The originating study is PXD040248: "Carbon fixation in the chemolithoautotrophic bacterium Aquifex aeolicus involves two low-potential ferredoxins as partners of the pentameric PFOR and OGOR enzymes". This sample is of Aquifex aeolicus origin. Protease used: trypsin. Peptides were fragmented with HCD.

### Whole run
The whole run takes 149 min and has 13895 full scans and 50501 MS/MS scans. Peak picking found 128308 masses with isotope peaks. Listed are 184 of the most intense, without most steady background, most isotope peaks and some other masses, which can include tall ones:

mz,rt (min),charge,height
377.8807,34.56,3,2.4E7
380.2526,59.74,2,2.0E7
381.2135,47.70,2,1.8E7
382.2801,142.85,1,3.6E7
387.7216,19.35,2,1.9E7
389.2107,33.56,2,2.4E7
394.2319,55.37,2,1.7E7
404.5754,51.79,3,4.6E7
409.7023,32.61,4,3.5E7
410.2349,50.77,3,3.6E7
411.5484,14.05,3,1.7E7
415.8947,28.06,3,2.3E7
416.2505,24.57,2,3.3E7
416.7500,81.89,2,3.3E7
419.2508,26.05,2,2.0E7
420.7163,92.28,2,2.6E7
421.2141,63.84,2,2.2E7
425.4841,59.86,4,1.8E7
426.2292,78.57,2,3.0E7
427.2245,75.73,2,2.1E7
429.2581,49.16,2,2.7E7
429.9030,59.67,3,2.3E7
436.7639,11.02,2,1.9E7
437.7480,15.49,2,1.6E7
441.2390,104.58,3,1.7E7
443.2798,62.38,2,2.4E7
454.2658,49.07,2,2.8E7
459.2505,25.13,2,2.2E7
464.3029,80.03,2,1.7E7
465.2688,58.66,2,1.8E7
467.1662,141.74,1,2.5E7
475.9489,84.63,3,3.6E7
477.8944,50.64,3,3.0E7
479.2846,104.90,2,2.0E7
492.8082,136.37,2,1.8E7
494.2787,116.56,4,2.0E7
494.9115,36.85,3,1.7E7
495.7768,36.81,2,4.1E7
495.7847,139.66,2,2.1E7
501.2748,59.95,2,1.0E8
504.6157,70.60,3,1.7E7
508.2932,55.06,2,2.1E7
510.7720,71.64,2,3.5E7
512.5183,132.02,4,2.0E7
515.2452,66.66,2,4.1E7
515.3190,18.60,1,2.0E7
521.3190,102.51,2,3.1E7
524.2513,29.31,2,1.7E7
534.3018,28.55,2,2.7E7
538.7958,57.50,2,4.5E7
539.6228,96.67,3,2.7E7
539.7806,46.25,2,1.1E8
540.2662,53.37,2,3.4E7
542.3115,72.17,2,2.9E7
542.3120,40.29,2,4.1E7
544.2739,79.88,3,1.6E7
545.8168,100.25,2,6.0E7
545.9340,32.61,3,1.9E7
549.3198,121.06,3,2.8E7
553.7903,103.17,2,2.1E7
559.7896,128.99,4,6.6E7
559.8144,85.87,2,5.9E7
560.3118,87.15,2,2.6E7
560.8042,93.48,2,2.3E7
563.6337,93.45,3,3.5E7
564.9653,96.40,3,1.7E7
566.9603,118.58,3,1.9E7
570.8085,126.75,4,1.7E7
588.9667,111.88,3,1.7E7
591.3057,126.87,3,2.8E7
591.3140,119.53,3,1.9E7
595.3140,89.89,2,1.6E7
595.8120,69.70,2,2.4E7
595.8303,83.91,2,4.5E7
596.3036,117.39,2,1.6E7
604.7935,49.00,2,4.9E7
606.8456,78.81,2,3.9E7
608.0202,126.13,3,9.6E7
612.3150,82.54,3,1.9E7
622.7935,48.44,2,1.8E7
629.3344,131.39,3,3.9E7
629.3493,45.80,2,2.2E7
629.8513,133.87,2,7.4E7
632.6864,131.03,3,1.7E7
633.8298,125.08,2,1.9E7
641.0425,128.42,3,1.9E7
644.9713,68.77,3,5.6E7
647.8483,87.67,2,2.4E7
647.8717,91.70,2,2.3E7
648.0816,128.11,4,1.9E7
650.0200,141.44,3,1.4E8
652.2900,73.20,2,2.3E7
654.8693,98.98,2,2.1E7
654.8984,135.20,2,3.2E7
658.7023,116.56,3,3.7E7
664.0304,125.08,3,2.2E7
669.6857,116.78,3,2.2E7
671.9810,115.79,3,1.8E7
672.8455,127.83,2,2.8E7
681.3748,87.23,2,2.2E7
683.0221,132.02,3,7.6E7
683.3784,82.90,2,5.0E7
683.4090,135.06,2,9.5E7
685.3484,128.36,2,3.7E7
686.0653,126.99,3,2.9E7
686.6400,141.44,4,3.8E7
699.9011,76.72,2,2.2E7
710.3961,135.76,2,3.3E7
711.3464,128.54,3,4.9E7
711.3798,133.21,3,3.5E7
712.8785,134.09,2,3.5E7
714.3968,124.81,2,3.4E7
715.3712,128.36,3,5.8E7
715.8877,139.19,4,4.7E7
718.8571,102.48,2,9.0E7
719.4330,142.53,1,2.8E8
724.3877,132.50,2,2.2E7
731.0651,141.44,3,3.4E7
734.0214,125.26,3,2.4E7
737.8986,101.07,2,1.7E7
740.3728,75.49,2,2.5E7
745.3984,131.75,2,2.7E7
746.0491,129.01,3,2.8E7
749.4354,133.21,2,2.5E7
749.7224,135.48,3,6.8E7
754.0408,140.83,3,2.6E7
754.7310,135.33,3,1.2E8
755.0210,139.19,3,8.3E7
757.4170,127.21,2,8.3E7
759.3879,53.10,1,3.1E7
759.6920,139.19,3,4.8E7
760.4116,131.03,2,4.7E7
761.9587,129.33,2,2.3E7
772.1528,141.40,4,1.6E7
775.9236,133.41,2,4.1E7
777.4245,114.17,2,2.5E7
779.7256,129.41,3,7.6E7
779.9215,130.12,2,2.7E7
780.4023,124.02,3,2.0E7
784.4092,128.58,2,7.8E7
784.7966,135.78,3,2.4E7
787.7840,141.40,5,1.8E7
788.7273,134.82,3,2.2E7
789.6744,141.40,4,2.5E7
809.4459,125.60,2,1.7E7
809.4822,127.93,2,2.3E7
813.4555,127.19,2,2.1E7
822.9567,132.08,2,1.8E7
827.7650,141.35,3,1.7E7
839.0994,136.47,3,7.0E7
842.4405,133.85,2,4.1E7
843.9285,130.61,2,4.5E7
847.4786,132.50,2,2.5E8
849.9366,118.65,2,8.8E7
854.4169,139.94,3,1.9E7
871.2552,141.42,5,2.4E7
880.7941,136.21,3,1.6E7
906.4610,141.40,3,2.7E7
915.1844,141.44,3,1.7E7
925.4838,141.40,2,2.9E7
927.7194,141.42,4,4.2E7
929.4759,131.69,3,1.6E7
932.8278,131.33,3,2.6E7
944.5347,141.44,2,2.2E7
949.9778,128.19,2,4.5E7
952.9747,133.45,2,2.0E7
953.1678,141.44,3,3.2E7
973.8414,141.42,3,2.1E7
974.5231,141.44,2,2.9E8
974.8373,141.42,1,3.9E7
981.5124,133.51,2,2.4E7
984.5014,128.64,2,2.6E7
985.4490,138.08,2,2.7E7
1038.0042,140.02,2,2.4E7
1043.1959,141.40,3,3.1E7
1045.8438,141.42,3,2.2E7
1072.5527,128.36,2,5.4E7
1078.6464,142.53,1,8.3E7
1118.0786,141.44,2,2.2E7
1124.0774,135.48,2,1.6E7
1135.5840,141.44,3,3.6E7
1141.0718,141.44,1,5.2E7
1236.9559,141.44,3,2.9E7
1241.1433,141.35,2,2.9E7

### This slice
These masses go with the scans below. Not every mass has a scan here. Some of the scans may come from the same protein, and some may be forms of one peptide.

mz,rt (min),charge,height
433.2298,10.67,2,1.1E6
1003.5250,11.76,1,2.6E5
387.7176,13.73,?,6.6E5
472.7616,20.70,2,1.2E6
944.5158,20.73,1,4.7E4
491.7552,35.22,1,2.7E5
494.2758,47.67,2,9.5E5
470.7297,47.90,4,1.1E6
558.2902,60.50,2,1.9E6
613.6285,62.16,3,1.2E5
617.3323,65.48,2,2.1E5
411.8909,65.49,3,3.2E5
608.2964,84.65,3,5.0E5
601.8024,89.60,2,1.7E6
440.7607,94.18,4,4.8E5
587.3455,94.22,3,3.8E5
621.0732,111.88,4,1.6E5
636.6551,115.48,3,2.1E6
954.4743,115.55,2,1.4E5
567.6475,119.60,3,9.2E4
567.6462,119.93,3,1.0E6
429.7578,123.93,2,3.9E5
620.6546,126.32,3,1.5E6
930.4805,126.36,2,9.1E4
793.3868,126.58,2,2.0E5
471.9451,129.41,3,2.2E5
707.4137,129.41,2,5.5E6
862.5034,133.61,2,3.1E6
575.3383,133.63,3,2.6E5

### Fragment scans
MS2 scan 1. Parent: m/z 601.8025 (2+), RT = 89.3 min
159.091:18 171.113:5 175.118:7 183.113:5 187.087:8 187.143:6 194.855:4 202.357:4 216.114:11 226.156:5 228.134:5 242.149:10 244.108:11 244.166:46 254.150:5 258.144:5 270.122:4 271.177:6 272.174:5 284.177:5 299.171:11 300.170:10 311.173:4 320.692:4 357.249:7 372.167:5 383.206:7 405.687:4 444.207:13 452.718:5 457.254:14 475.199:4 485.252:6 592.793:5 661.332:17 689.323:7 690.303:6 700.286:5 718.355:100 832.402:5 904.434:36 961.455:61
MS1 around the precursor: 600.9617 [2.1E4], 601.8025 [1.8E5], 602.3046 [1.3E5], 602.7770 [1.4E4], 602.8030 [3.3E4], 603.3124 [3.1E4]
Assignments: 159.09 -> Imm-W, 171.11 -> int GL, 216.11 -> int GW-CO, 226.16 -> y2-H2O, 228.13 -> int GLG, 242.15 -> b3, 244.11 -> int GW, 244.17 -> y2, 271.18 -> a4, 299.17 -> b4, 357.25 -> y3, 444.21 -> y8-NH3++, 452.72 -> y8++, 457.25 -> a5, 485.25 -> b5, 592.79 -> precursor-H2O++, 661.33 -> y6, 718.36 -> y7, 904.43 -> y8, 961.46 -> y9
Candidates:
#1 AGLGWGGSC(cam)LPK	confident, 99%

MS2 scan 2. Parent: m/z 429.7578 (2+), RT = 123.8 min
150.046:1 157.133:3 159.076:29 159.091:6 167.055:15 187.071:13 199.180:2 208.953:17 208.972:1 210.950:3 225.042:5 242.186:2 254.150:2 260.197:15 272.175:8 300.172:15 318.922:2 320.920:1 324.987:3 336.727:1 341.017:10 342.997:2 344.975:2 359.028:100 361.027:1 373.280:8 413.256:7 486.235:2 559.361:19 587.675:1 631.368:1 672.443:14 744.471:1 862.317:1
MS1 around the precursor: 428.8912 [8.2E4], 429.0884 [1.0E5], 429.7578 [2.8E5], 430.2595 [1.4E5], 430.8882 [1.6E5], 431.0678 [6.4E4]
Assignments: 159.08 -> a2, 159.09 -> Imm-W, 187.07 -> b2, 242.19 -> y2-H2O, 260.20 -> y2, 336.73 -> y5++, 373.28 -> y3, 413.26 -> int LWI, 486.24 -> b4, 559.36 -> y4, 672.44 -> y5
Candidates:
#1 DALWILK	confident, 98%

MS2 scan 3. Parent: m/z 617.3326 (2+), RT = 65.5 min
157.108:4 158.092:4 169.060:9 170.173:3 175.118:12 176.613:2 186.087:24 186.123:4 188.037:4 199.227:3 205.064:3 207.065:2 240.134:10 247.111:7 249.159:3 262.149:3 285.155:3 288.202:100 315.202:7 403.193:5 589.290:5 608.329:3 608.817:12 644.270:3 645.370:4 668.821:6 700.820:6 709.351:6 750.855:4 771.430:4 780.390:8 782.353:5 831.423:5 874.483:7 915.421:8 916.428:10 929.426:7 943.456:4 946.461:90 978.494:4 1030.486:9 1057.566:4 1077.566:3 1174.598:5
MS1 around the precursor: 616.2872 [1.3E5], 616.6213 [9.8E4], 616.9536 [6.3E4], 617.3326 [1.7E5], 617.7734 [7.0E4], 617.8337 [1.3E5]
Assignments: 157.11 -> y1-H2O, 158.09 -> y1-NH3, 175.12 -> y1, 288.20 -> y2, 589.29 -> y5, 608.33 -> precursor-H2O++, 608.82 -> precursor-NH3++, 645.37 -> b5, 831.42 -> b7, 929.43 -> b8-NH3, 946.46 -> b8, 978.49 -> y8, 1077.57 -> y9
Candidates:
#1 RVFIEGEDLR	confident, 99%

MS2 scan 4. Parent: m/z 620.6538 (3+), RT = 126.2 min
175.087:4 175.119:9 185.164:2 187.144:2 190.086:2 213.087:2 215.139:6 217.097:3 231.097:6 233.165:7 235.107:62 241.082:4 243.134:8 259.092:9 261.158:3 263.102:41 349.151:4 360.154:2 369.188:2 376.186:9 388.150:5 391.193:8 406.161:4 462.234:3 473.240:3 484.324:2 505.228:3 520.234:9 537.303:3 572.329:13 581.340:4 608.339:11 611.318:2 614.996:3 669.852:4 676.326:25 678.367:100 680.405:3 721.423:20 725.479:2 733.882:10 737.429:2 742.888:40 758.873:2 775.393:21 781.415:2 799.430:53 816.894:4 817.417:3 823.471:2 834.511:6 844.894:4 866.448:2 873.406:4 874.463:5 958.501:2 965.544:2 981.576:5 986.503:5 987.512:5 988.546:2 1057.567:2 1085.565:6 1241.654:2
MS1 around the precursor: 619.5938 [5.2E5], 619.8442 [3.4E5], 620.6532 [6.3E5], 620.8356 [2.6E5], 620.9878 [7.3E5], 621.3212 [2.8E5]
Assignments: 175.12 -> y1, 213.09 -> int PD, 215.14 -> int LE-CO, 233.17 -> int FL-CO, 235.11 -> a2, 243.13 -> int LE, 261.16 -> int FL, 263.10 -> b2, 369.19 -> int PDR, 376.19 -> b3, 391.19 -> y3, 505.23 -> b4, 520.23 -> y4, 572.33 -> y10++, 581.34 -> int PDRIV, 669.85 -> y12-NH3++, 676.33 -> y6, 678.37 -> y12++, 680.41 -> int PDRIVV, 733.88 -> y13-H2O++, 742.89 -> y13++, 775.39 -> y7, 799.43 -> y14++, 873.41 -> b7, 874.46 -> y8, 958.50 -> a8, 986.50 -> b8, 987.51 -> b8 13C, 1057.57 -> a9, 1085.57 -> b9, 1241.65 -> b11
Candidates:
#1 DFLEPDRIVVGVESER	confident, 99%
Further peaks fit a co-eluting peptide: EEFIIANYIK/2 at m/z 620.33, with 259.09 -> b2, 406.16 -> b3, 537.30 -> y4, 608.34 -> y5, 721.42 -> y6, 834.51 -> y7, 981.58 -> y8

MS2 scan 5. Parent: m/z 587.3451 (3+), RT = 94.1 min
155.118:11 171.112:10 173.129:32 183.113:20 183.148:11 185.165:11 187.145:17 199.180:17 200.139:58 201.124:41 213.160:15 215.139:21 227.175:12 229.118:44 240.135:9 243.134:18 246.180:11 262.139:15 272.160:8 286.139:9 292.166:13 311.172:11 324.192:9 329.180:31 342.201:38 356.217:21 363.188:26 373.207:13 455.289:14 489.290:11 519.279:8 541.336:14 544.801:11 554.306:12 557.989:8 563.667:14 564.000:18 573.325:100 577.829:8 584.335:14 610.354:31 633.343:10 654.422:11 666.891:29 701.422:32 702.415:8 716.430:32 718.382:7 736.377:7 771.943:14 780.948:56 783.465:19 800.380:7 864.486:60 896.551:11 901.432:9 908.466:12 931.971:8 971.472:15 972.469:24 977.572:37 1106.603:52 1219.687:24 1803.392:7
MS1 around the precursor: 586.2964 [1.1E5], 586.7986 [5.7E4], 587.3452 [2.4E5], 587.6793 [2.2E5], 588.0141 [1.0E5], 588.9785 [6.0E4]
Assignments: 183.11 -> b2-NH3, 185.17 -> int VL-CO, 187.15 -> int IT-CO, 199.18 -> int LL-CO, 200.14 -> b2, 201.12 -> int EV-CO, 213.16 -> int VL, 215.14 -> int IT, 227.18 -> int LL, 229.12 -> int EV, 243.13 -> int LE, 262.14 -> y2, 292.17 -> int YK, 311.17 -> b3-H2O, 324.19 -> int EVL-H2O, 329.18 -> b3, 342.20 -> int EVL, 356.22 -> int LLE, 363.19 -> y3, 455.29 -> int EVLL, 489.29 -> y8++, 519.28 -> int LEIY, 541.34 -> b5, 544.80 -> y9-H2O++, 563.67 -> y14+++, 564.00 -> y14+++ 13C, 573.33 -> y5, 610.35 -> y10++, 654.42 -> b6, 666.89 -> y11++, 701.42 -> y6, 716.43 -> y12++, 771.94 -> y13-H2O++, 780.95 -> y13++, 783.47 -> b7, 864.49 -> y7, 896.55 -> b8, 977.57 -> y8, 1106.60 -> y9, 1219.69 -> y10
Candidates:
#1 AKEVLLEIYKPITDK	confident, 99%

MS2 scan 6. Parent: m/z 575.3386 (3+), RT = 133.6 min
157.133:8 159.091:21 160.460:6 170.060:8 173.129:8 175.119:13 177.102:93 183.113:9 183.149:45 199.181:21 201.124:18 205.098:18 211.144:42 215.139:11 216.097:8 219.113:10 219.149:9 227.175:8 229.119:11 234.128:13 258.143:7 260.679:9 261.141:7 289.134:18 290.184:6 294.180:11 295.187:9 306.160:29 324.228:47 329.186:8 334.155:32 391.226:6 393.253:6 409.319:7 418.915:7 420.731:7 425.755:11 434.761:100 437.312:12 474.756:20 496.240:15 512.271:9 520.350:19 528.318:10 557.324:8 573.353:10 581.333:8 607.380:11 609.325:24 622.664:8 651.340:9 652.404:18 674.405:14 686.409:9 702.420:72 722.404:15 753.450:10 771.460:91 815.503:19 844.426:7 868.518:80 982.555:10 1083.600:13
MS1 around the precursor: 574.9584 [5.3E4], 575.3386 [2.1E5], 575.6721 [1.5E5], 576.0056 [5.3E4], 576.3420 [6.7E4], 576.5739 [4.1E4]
Assignments: 177.10 -> a2, 205.10 -> b2, 324.23 -> int PIL, 425.76 -> y8-H2O++, 434.76 -> y8++, 437.31 -> int PILI, 496.24 -> int PPTAE, 512.27 -> int PTAEI, 528.32 -> b5, 573.35 -> y5, 609.33 -> int PPTAEI, 652.40 -> int PILITN, 674.41 -> y6, 753.45 -> y7-H2O, 771.46 -> y7, 868.52 -> y8, 982.56 -> y9, 1083.60 -> y10
Candidates:
#1 GFPILITNPPTAEIIK	confident, 99%

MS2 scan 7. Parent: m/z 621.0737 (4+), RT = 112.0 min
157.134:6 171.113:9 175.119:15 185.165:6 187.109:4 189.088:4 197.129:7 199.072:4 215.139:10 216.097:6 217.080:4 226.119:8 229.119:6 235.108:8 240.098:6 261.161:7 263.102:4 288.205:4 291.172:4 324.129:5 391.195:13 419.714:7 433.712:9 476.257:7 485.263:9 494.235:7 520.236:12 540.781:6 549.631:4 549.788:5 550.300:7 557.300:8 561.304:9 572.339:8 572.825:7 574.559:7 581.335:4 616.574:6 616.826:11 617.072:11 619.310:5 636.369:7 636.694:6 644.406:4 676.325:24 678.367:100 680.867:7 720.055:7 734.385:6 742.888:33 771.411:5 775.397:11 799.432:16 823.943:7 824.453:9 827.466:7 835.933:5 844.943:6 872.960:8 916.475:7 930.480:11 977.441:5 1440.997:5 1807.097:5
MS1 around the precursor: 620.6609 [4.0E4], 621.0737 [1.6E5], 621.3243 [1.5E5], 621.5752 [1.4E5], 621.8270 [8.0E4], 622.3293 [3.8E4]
Relative to scan 4, the neutral mass is about 621.33 Da heavier. The peaks in common include scan 4's y1, y3, y4, y6, y7, y12++, y13++ and y14++.
Assignments: 171.11 -> int AV, 175.12 -> y1, 189.09 -> int ES-CO, 199.07 -> int ES-H2O, 217.08 -> int ES, 229.12 -> int VE, 235.11 -> int DF-CO, 261.16 -> int FL, 263.10 -> int DF, 324.13 -> b3, 391.20 -> y3, 433.71 -> b8-H2O++, 494.24 -> b5, 520.24 -> y4, 574.56 -> y20++++, 616.57 -> precursor-H2O++++, 616.83 -> precursor-NH3++++, 617.07 -> precursor-NH3++++ 13C, 619.31 -> y5, 676.33 -> y6, 678.37 -> y12++, 720.06 -> y19+++, 734.39 -> y13-NH3++, 742.89 -> y13++, 775.40 -> y7, 799.43 -> y14++, 844.94 -> b15-H2O++, 872.96 -> y15++, 930.48 -> y16++
Candidates:
#1 EGHAVKDFLEPDRIVVGVESER	confident, 99%

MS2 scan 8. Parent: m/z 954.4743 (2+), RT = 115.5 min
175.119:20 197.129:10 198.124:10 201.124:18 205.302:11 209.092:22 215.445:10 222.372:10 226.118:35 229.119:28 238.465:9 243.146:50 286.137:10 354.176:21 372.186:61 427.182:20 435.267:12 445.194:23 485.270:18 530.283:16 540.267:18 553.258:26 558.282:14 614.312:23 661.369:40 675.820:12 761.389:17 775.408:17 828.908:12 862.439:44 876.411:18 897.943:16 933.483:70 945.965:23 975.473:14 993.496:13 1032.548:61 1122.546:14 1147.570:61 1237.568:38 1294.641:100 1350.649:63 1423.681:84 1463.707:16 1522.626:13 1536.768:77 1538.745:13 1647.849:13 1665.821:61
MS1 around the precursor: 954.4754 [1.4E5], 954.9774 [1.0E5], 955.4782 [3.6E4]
Assignments: 175.12 -> y1, 226.12 -> b2-NH3, 243.15 -> b2, 286.14 -> int DVA, 354.18 -> b3-H2O, 372.19 -> b3, 435.27 -> y3, 485.27 -> b4, 614.31 -> b5, 661.37 -> y5, 761.39 -> b6, 775.41 -> y6, 862.44 -> y7, 876.41 -> b7, 933.48 -> y8, 945.97 -> precursor-NH3++, 975.47 -> b8, 1032.55 -> y9, 1147.57 -> y10, 1294.64 -> y11, 1423.68 -> y12, 1536.77 -> y13, 1665.82 -> y14
Candidates:
#1 NKELEFDVASNPEFLR	confident, 99%
Further peaks fit a co-eluting peptide: VEDTILDENLNVNYEK/2 at m/z 954.46, with 229.12 -> b2, 445.19 -> b4, 553.26 -> y4, 993.50 -> y8, 1122.55 -> y9, 1237.57 -> y10, 1350.65 -> y11

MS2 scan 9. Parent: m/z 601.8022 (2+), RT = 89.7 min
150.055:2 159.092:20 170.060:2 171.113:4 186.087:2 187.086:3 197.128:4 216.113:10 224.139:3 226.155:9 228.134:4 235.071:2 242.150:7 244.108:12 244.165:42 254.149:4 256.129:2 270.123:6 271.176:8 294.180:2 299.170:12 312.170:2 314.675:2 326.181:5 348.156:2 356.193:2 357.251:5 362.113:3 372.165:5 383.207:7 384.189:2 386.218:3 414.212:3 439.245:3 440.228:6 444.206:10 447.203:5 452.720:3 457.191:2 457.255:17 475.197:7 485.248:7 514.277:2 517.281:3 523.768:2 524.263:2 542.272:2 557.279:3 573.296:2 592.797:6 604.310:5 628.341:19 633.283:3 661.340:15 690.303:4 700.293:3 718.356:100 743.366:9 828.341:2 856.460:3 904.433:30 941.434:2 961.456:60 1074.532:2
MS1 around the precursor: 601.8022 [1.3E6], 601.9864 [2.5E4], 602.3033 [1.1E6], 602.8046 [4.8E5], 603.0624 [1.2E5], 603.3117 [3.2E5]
The same precursor as scan 1 and at about the same time. Shared peaks include that scan's b5, y2, y3, y6, y7, y8, y8++ and y9.
Assignments: 159.09 -> Imm-W, 171.11 -> int GL, 216.11 -> int GW-CO, 224.14 -> b3-H2O, 226.16 -> y2-H2O, 228.13 -> int GLG, 242.15 -> b3, 244.11 -> int GW, 244.17 -> y2, 271.18 -> a4, 299.17 -> b4, 357.25 -> y3, 362.11 -> int GGSC(cam), 414.21 -> int GLGW, 444.21 -> y8-NH3++, 452.72 -> y8++, 457.26 -> a5, 485.25 -> b5, 514.28 -> a6, 517.28 -> y4, 524.26 -> b6-H2O, 542.27 -> b6, 557.28 -> y11-H2O++, 592.80 -> precursor-H2O++, 604.31 -> y5, 661.34 -> y6, 718.36 -> y7, 828.34 -> b9-H2O, 904.43 -> y8, 941.43 -> b10-H2O, 961.46 -> y9, 1074.53 -> y10
Candidates:
#1 AGLGWGGSC(cam)LPK	confident, 99%

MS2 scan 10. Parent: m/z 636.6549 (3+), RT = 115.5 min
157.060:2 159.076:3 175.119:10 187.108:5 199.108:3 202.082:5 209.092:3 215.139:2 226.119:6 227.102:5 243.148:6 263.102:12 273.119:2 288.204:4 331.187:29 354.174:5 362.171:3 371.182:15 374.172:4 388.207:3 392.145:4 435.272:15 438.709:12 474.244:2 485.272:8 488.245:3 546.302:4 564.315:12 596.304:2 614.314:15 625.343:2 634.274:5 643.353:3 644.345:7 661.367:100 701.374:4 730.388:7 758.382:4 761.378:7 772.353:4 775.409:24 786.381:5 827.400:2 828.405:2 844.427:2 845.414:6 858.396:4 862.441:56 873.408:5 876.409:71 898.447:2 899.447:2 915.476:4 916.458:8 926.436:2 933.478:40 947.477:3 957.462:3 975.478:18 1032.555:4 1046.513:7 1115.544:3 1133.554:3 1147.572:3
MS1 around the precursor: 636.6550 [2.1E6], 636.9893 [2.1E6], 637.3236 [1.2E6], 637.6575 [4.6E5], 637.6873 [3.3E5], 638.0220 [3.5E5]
The same neutral mass as scan 8, at another charge and at about the same time. Shared peaks include scan 8's y1, y3, y5, y6, y7, y8, y9 and y10.
Assignments: 159.08 -> int AS, 175.12 -> y1, 199.11 -> int PE-CO, 202.08 -> int SN, 209.09 -> int PE-H2O, 226.12 -> b2-NH3, 227.10 -> int PE, 243.15 -> b2, 263.10 -> int FD, 273.12 -> int ASN, 288.20 -> y2, 331.19 -> y5++, 354.17 -> b3-H2O, 362.17 -> int FDV, 374.17 -> int PEF, 388.21 -> y6++, 392.15 -> int EFD, 435.27 -> y3, 438.71 -> b7++, 485.27 -> b4, 488.25 -> b8++, 546.30 -> y4-H2O, 564.32 -> y4, 596.30 -> b5-H2O, 614.31 -> b5, 643.35 -> y5-H2O, 644.35 -> y5-NH3, 661.37 -> y5, 758.38 -> y6-NH3, 761.38 -> b6, 775.41 -> y6, 844.43 -> y7-H2O, 845.41 -> y7-NH3, 858.40 -> b7-H2O, 862.44 -> y7, 876.41 -> b7, 915.48 -> y8-H2O, 916.46 -> y8-NH3, 933.48 -> y8, 947.48 -> a8, 957.46 -> b8-H2O, 975.48 -> b8, 1032.56 -> y9, 1046.51 -> b9, 1115.54 -> b10-H2O, 1133.55 -> b10, 1147.57 -> y10
Candidates:
#1 NKELEFDVASNPEFLR	confident, 99%

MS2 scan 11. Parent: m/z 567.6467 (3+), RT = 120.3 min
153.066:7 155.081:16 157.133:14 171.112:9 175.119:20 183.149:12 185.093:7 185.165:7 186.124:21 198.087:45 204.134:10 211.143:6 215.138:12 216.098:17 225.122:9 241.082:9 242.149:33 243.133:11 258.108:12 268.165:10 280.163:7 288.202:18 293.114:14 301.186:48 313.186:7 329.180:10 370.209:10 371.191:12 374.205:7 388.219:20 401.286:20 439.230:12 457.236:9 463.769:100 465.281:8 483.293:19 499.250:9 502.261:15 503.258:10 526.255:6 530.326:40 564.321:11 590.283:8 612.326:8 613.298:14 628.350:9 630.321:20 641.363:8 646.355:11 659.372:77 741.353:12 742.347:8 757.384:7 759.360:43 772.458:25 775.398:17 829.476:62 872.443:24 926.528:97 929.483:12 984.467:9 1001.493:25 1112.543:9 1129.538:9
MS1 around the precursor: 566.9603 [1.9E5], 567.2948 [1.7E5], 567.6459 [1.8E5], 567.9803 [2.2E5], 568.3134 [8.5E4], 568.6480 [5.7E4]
Assignments: 155.08 -> int PG, 171.11 -> int GL, 175.12 -> y1, 183.15 -> int PI-CO, 185.09 -> int SP, 186.12 -> b2, 211.14 -> int PI, 215.14 -> int LE-CO, 225.12 -> int LE-H2O, 242.15 -> b5++, 243.13 -> int LE, 268.17 -> int PGL, 288.20 -> y2, 293.11 -> int YE, 313.19 -> int KSP, 370.21 -> b4, 374.21 -> int PIY, 401.29 -> y3, 463.77 -> y8++, 465.28 -> b5-H2O, 483.29 -> b5, 530.33 -> y4, 628.35 -> b6-H2O, 641.36 -> y5-H2O, 646.36 -> b6, 659.37 -> y5, 757.38 -> b7-H2O, 772.46 -> y6, 775.40 -> b7, 829.48 -> y7, 872.44 -> b8, 926.53 -> y8
Candidates:
#1 GKSPIYEPGLEELLR	confident, 99%
Further peaks fit a co-eluting peptide: GSALGALQELEQNSPGK/3 at m/z 566.96, with 204.13 -> y2, 216.10 -> b3, 301.19 -> y3, 329.18 -> b4, 388.22 -> y4, 457.24 -> b6, 502.26 -> y5, 630.32 -> y6, 759.36 -> y7, 1001.49 -> y9

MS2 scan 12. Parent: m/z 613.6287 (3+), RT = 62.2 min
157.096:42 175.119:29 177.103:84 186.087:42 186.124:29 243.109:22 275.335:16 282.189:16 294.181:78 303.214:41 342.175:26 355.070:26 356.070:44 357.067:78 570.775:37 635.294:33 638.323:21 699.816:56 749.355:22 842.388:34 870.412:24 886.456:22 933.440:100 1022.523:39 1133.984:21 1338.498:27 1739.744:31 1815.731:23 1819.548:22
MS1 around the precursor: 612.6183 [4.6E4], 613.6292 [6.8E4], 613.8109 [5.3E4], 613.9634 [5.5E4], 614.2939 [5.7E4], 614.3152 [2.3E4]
Assignments: 157.10 -> b2, 175.12 -> y1, 243.11 -> int GAN, 303.21 -> y2, 342.18 -> b4, 570.78 -> y10++, 635.29 -> y11++, 638.32 -> y5, 699.82 -> y12++, 749.36 -> y13++, 842.39 -> y7, 870.41 -> y16++
Candidates:
#1 VGANVEEVAQGM(ox)GYDKR	confident, 99%

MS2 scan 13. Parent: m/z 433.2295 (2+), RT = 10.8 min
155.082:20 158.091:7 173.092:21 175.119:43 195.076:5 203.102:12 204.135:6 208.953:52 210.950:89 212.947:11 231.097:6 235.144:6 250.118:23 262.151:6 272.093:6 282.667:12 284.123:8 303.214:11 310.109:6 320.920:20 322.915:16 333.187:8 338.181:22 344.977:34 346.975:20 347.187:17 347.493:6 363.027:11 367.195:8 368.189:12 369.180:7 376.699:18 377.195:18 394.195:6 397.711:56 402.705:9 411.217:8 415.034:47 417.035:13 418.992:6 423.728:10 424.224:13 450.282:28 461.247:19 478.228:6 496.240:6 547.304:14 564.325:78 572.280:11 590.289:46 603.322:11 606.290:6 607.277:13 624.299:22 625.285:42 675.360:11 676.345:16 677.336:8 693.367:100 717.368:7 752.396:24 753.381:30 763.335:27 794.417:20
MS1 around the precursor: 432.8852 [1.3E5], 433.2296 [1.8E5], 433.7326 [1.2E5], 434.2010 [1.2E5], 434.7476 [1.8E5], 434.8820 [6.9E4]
Assignments: 155.08 -> b2-H2O, 158.09 -> y1-NH3, 173.09 -> b2, 175.12 -> y1, 282.67 -> y4++, 284.12 -> b3-H2O, 303.21 -> y2, 338.18 -> y5-H2O++, 347.19 -> y5++, 397.71 -> y6++, 424.22 -> precursor-H2O++, 450.28 -> y3, 547.30 -> y4-NH3, 564.33 -> y4, 675.36 -> y5-H2O, 676.35 -> y5-NH3, 693.37 -> y5, 794.42 -> y6
Candidates:
#1 ATENFKR	confident, 99%

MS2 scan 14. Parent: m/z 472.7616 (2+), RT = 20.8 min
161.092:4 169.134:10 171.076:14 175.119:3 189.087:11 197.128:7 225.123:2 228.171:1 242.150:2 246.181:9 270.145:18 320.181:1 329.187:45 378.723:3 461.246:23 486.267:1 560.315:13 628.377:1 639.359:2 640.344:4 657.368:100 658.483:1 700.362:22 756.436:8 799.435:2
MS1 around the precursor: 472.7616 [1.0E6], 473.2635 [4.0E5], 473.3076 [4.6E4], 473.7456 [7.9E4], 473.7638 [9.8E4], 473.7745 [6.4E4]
Assignments: 161.09 -> a2, 169.13 -> int VP-CO, 171.08 -> b2-H2O, 175.12 -> y1, 189.09 -> b2, 197.13 -> int VP, 270.15 -> b3-H2O, 320.18 -> y6-H2O++, 329.19 -> y6++, 378.72 -> y7++, 461.25 -> y4, 560.32 -> y5, 639.36 -> y6-H2O, 640.34 -> y6-NH3, 657.37 -> y6, 756.44 -> y7
Candidates:
#1 STVPVGTQR	confident, 99%

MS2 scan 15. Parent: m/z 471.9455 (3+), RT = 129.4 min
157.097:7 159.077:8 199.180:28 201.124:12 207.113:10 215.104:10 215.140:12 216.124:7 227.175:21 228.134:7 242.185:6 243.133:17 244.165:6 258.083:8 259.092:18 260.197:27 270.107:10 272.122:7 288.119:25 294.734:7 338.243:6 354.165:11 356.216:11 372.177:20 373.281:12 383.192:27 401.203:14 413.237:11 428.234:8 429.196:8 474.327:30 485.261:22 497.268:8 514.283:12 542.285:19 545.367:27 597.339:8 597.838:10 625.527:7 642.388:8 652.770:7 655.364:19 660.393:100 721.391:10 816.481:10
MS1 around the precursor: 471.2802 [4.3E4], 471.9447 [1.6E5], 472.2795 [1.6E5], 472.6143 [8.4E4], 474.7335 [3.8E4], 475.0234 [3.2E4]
Assignments: 157.10 -> int GV, 199.18 -> a2, 215.10 -> int VD, 215.14 -> int TI, 227.18 -> b2, 242.19 -> y2-H2O, 243.13 -> int LE, 259.09 -> int EE, 260.20 -> y2, 270.11 -> int DAT-H2O, 272.12 -> int GVD, 288.12 -> int DAT, 354.17 -> int LEE-H2O, 356.22 -> b3, 372.18 -> int LEE, 373.28 -> y3, 401.20 -> int DATI, 429.20 -> int EELG, 474.33 -> y4, 485.26 -> b4, 545.37 -> y5, 642.39 -> y6-H2O, 655.36 -> b6, 660.39 -> y6, 816.48 -> y8
Candidates:
#1 ILEELGVDATILK	confident, 99%

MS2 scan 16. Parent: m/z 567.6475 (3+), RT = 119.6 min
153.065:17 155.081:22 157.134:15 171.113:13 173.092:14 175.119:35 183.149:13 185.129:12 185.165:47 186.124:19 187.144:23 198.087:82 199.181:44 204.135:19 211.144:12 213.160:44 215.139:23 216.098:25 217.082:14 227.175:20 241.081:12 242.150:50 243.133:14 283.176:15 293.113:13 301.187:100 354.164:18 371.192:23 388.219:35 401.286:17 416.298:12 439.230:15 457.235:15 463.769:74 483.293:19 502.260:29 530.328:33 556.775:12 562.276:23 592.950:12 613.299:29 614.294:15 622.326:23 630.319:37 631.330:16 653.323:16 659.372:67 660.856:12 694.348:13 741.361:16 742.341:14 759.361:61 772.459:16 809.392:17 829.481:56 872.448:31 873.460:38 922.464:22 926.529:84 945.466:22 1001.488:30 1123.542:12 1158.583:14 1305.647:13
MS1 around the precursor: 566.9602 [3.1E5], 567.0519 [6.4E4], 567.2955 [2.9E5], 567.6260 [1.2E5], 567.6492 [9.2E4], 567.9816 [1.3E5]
The same precursor as scan 11. Shared peaks include that scan's y1, y3, y4, y5, y6, y7, y8 and y8++.
Assignments: 175.12 -> y1, 186.12 -> b2, 242.15 -> b5++, 401.29 -> y3, 463.77 -> y8++, 483.29 -> b5, 530.33 -> y4, 659.37 -> y5, 772.46 -> y6, 829.48 -> y7, 872.45 -> b8, 926.53 -> y8
Candidates:
#1 GKSPIYEPGLEELLR	confident, 99%
Further peaks fit a co-eluting peptide: GSALGALQELEQNSPGK/3 at m/z 566.96, with 204.14 -> y2, 216.10 -> b3, 301.19 -> y3, 388.22 -> y4, 502.26 -> y5, 630.32 -> y6, 759.36 -> y7, 1001.49 -> y9

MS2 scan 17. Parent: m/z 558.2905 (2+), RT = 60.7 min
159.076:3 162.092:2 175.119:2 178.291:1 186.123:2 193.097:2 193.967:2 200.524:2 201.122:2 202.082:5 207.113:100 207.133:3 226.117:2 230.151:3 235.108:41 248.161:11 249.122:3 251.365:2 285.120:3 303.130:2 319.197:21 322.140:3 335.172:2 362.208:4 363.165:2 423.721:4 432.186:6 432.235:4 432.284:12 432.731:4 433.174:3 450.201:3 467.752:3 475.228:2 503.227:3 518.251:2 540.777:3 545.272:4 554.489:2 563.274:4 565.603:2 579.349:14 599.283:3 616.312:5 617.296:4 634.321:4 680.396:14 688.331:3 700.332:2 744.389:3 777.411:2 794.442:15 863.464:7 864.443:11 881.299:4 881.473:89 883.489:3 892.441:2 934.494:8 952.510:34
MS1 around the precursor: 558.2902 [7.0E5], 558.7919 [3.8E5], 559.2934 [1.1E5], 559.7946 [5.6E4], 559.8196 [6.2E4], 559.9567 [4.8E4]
Assignments: 159.08 -> int AS, 202.08 -> int SN, 207.11 -> a2, 230.15 -> y2-H2O, 235.11 -> b2, 248.16 -> y2, 249.12 -> int TF, 285.12 -> int SNT-H2O, 303.13 -> int SNT, 319.20 -> y3, 322.14 -> b3, 362.21 -> int TFL, 363.17 -> int NTF, 432.24 -> y8-H2O++, 432.28 -> y4, 432.73 -> y8-NH3++, 450.20 -> int SNTF, 467.75 -> y9-H2O++, 579.35 -> y5, 680.40 -> y6, 777.41 -> y7-NH3, 794.44 -> y7, 863.46 -> y8-H2O, 864.44 -> y8-NH3, 881.47 -> y8, 934.49 -> y9-H2O, 952.51 -> y9
Candidates:
#1 YASNTFLATK	confident, 99%

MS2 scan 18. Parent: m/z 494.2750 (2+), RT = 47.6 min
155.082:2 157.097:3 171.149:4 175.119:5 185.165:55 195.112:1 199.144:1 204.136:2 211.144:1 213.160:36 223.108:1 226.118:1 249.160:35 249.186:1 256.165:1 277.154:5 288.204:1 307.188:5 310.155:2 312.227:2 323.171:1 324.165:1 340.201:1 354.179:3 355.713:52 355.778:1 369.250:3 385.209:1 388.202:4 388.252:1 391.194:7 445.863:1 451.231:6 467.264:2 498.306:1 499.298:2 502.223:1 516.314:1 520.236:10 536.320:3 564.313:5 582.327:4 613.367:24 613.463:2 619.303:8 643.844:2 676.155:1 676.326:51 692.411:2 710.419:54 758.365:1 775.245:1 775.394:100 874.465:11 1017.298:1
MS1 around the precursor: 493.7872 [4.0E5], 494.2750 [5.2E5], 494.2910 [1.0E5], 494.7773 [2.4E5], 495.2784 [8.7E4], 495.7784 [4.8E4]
Relative to scan 4, this peptide measures about 872.40 Da lighter. Shared peaks include that scan's y1, y3, y4, y6, y7 and y8. Shifted by that mass: scan 4's b9 to 213.16 (b2 here), b11 to 369.25 (b4 here).
Assignments: 157.10 -> int VG, 171.15 -> int VV-CO, 175.12 -> y1, 185.17 -> a2, 199.14 -> int VV, 213.16 -> b2, 256.17 -> int VVG, 310.16 -> y5++, 312.23 -> b3, 369.25 -> b4, 385.21 -> int VGVE, 388.20 -> y7++, 391.19 -> y3, 502.22 -> y4-H2O, 520.24 -> y4, 619.30 -> y5, 676.33 -> y6, 758.37 -> y7-NH3, 775.39 -> y7, 874.47 -> y8
Candidates:
#1 IVVGVESER	confident, 99%

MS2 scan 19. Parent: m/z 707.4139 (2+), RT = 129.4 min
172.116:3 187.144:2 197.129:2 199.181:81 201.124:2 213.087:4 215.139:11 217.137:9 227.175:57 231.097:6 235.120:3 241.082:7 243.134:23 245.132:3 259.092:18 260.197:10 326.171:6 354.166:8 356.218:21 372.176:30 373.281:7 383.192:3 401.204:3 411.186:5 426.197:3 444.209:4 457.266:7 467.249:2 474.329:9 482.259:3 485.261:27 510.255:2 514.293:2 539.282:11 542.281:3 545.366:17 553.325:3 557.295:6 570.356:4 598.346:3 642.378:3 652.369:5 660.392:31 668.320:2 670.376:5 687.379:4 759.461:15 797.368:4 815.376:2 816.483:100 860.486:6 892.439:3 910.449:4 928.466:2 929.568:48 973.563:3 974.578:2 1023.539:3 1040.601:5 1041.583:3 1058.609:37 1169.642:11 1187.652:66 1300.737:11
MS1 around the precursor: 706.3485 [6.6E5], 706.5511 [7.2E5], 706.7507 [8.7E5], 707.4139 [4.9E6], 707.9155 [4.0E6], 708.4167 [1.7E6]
The same neutral mass as scan 15, at another charge and at about the same time. The peaks in common include that scan's b3, b4, y2, y3, y4, y5, y6 and y8.
Assignments: 187.14 -> int TI-CO, 197.13 -> int TI-H2O, 199.18 -> a2, 215.14 -> int TI, 227.18 -> b2, 231.10 -> int EE-CO, 241.08 -> int EE-H2O, 243.13 -> int LE, 259.09 -> int EE, 260.20 -> y2, 354.17 -> int LEE-H2O, 356.22 -> b3, 372.18 -> int LEE, 373.28 -> y3, 401.20 -> int DATI, 457.27 -> a4, 467.25 -> b4-H2O, 474.33 -> y4, 485.26 -> b4, 545.37 -> y5, 598.35 -> b5, 642.38 -> y6-H2O, 660.39 -> y6, 759.46 -> y7, 816.48 -> y8, 929.57 -> y9, 1023.54 -> b10-H2O, 1040.60 -> y10-H2O, 1041.58 -> y10-NH3, 1058.61 -> y10, 1169.64 -> y11-H2O, 1187.65 -> y11, 1300.74 -> y12
Candidates:
#1 ILEELGVDATILK	confident, 99%

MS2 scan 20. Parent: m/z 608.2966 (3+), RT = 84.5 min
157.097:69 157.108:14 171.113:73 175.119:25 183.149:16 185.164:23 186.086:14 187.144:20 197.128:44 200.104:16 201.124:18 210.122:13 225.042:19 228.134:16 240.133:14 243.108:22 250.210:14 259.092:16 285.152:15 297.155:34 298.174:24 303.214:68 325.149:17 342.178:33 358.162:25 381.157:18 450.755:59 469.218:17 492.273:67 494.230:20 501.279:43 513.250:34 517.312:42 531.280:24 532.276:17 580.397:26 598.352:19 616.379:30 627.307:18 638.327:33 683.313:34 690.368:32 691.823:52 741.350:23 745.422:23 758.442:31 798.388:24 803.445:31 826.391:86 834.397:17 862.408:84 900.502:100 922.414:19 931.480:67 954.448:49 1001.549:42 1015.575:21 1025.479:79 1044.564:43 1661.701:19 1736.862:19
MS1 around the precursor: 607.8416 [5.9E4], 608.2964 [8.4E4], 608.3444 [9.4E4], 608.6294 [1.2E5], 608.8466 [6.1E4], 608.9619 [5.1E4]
Compared with scan 12, the neutral mass is about 16.00 Da lighter. Shared peaks include that scan's b2, b4, y1, y2 and y5. Shifted by that mass, divided by the ion's charge: that scan's y7 to 826.39, y11++ to 627.31, y12++ to 691.82, y13++ to 741.35, y16++ to 862.41.
Assignments: 157.10 -> b2, 157.11 -> y1-H2O, 175.12 -> y1, 210.12 -> b3-H2O, 228.13 -> b3, 243.11 -> int GAN, 303.21 -> y2, 325.15 -> b4-NH3, 342.18 -> b4, 358.16 -> int VEE, 469.22 -> y8-NH3++, 513.25 -> y9++, 627.31 -> y11++, 638.33 -> y5, 683.31 -> y12-NH3++, 691.82 -> y12++, 741.35 -> y13++, 826.39 -> y7, 862.41 -> y16++, 954.45 -> y8, 1025.48 -> y9
Candidates:
#1 VGANVEEVAQGMGYDKR	confident, 99%
Further peaks fit a co-eluting peptide: AVLGEEVGSVVR/2 at m/z 607.84, with 171.11 -> b2, 517.31 -> y5, 616.38 -> y6, 745.42 -> y7, 931.48 -> y9, 1044.56 -> y10

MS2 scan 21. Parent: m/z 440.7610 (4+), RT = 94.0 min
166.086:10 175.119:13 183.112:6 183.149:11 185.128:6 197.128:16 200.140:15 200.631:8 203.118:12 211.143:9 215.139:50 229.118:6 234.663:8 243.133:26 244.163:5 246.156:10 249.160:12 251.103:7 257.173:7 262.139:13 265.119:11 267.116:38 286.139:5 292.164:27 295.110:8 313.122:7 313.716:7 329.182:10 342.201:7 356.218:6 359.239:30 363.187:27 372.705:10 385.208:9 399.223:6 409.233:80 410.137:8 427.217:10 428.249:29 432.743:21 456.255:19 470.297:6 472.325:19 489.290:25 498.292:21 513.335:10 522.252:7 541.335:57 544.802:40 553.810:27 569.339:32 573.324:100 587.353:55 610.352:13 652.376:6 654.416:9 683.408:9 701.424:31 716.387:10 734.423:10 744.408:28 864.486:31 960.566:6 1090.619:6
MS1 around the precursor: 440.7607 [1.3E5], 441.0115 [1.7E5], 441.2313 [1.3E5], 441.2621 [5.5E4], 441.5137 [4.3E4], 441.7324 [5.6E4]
Same neutral mass as scan 5, at another charge and at about the same time. The peaks in common include that scan's b6, y2, y3, y5, y6, y7, y8++ and y10++.
Assignments: 183.11 -> b2-NH3, 200.14 -> b2, 262.14 -> y2, 329.18 -> b3, 342.20 -> y6-H2O++, 356.22 -> int LLE, 363.19 -> y3, 427.22 -> int PITD, 428.25 -> b4, 432.74 -> y7++, 470.30 -> int KEVL, 489.29 -> y8++, 541.34 -> b5, 544.80 -> y9-H2O++, 553.81 -> y9++, 573.32 -> y5, 610.35 -> y10++, 654.42 -> b6, 683.41 -> y6-H2O, 701.42 -> y6, 864.49 -> y7
Candidates:
#1 AKEVLLEIYKPITDK	confident, 99%
Further peaks fit a co-eluting peptide: M(ox)FDILAR/2 at m/z 441.23, with 175.12 -> y1, 246.16 -> y2, 295.11 -> b2, 359.24 -> y3, 410.14 -> b3, 472.33 -> y4, 587.35 -> y5, 734.42 -> y6

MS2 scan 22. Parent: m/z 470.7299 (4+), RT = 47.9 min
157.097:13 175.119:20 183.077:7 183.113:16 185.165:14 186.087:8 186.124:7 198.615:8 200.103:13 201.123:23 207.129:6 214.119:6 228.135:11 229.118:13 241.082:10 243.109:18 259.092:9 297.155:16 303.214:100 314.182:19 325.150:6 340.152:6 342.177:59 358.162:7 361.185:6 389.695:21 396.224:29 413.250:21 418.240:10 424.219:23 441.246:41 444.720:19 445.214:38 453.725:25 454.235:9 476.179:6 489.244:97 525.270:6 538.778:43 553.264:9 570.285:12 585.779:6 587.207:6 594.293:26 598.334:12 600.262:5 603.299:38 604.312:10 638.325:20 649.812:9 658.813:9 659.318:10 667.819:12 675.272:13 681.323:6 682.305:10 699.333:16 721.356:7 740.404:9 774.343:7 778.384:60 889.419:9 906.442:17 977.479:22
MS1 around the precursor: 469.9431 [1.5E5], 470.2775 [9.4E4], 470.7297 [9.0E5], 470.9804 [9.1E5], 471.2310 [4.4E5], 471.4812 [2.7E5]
Assignments: none made
Candidates: no reliable match

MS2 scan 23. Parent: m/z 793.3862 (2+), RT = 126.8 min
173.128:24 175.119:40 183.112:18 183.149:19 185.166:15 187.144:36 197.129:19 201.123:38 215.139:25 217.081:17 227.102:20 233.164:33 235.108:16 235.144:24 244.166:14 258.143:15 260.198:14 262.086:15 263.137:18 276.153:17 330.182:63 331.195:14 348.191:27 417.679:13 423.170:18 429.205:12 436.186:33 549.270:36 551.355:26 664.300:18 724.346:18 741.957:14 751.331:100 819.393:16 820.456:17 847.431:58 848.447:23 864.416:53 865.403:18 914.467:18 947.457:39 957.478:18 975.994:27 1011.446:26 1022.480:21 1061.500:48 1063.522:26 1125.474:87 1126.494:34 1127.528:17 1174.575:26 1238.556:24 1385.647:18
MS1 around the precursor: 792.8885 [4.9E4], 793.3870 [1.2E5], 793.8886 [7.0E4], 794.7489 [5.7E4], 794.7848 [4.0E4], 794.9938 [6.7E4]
Assignments: 173.13 -> a2, 183.11 -> b2-H2O, 201.12 -> b2, 235.11 -> int SF, 258.14 -> y2-H2O, 262.09 -> int NM(ox), 276.15 -> y2, 330.18 -> b3-H2O, 348.19 -> b3, 436.19 -> y3, 549.27 -> y4, 664.30 -> y5, 751.33 -> y6, 864.42 -> y7, 1011.45 -> y8, 1125.47 -> y9, 1174.58 -> y10-CH4SO, 1238.56 -> y10, 1385.65 -> y11
Candidates:
#1 ISFINM(ox)ISDLC(cam)EK	confident, 99%

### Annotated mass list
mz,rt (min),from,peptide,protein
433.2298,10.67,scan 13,ATENFKR,nsd
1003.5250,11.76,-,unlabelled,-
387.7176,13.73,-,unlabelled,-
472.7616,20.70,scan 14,STVPVGTQR,nsd
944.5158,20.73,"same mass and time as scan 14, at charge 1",STVPVGTQR,nsd
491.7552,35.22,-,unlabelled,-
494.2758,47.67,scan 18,IVVGVESER,nsd
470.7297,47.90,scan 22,unlabelled,-
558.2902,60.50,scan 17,YASNTFLATK,nsd
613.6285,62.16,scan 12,VGANVEEVAQGM(ox)GYDKR,nsd
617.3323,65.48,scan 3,RVFIEGEDLR,nsd
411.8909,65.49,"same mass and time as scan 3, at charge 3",RVFIEGEDLR,nsd
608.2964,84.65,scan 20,VGANVEEVAQGMGYDKR,nsd
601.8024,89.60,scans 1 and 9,AGLGWGGSC(cam)LPK,nsd
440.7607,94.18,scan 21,AKEVLLEIYKPITDK,nsd
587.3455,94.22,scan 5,AKEVLLEIYKPITDK,nsd
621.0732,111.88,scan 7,EGHAVKDFLEPDRIVVGVESER,nsd
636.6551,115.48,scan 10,NKELEFDVASNPEFLR,nsd
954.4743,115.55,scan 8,NKELEFDVASNPEFLR,nsd
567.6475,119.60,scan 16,GKSPIYEPGLEELLR,nsd
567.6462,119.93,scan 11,GKSPIYEPGLEELLR,nsd
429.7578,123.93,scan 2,DALWILK,nsd
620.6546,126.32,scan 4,DFLEPDRIVVGVESER,nsd
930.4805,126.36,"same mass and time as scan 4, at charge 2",DFLEPDRIVVGVESER,nsd
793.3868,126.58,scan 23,ISFINM(ox)ISDLC(cam)EK,nsd
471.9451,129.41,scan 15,ILEELGVDATILK,nsd
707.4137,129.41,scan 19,ILEELGVDATILK,nsd
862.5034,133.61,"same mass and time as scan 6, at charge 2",GFPILITNPPTAEIIK,nsd
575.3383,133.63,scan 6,GFPILITNPPTAEIIK,nsd

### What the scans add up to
- Scans 1, 2, 3, 4, 5, 6, 7, 8, 9, 10, 11, 12, 13, 14, 15, 16, 17, 18, 19, 20, 21 and 23: 16 peptides of UDP-glucose 6-dehydrogenase (nsd, O66443). These scans cover residues 42-56, 120-128, 140-248, 256-267, 275-287, 306-312 and 356-371 of its 437 residues.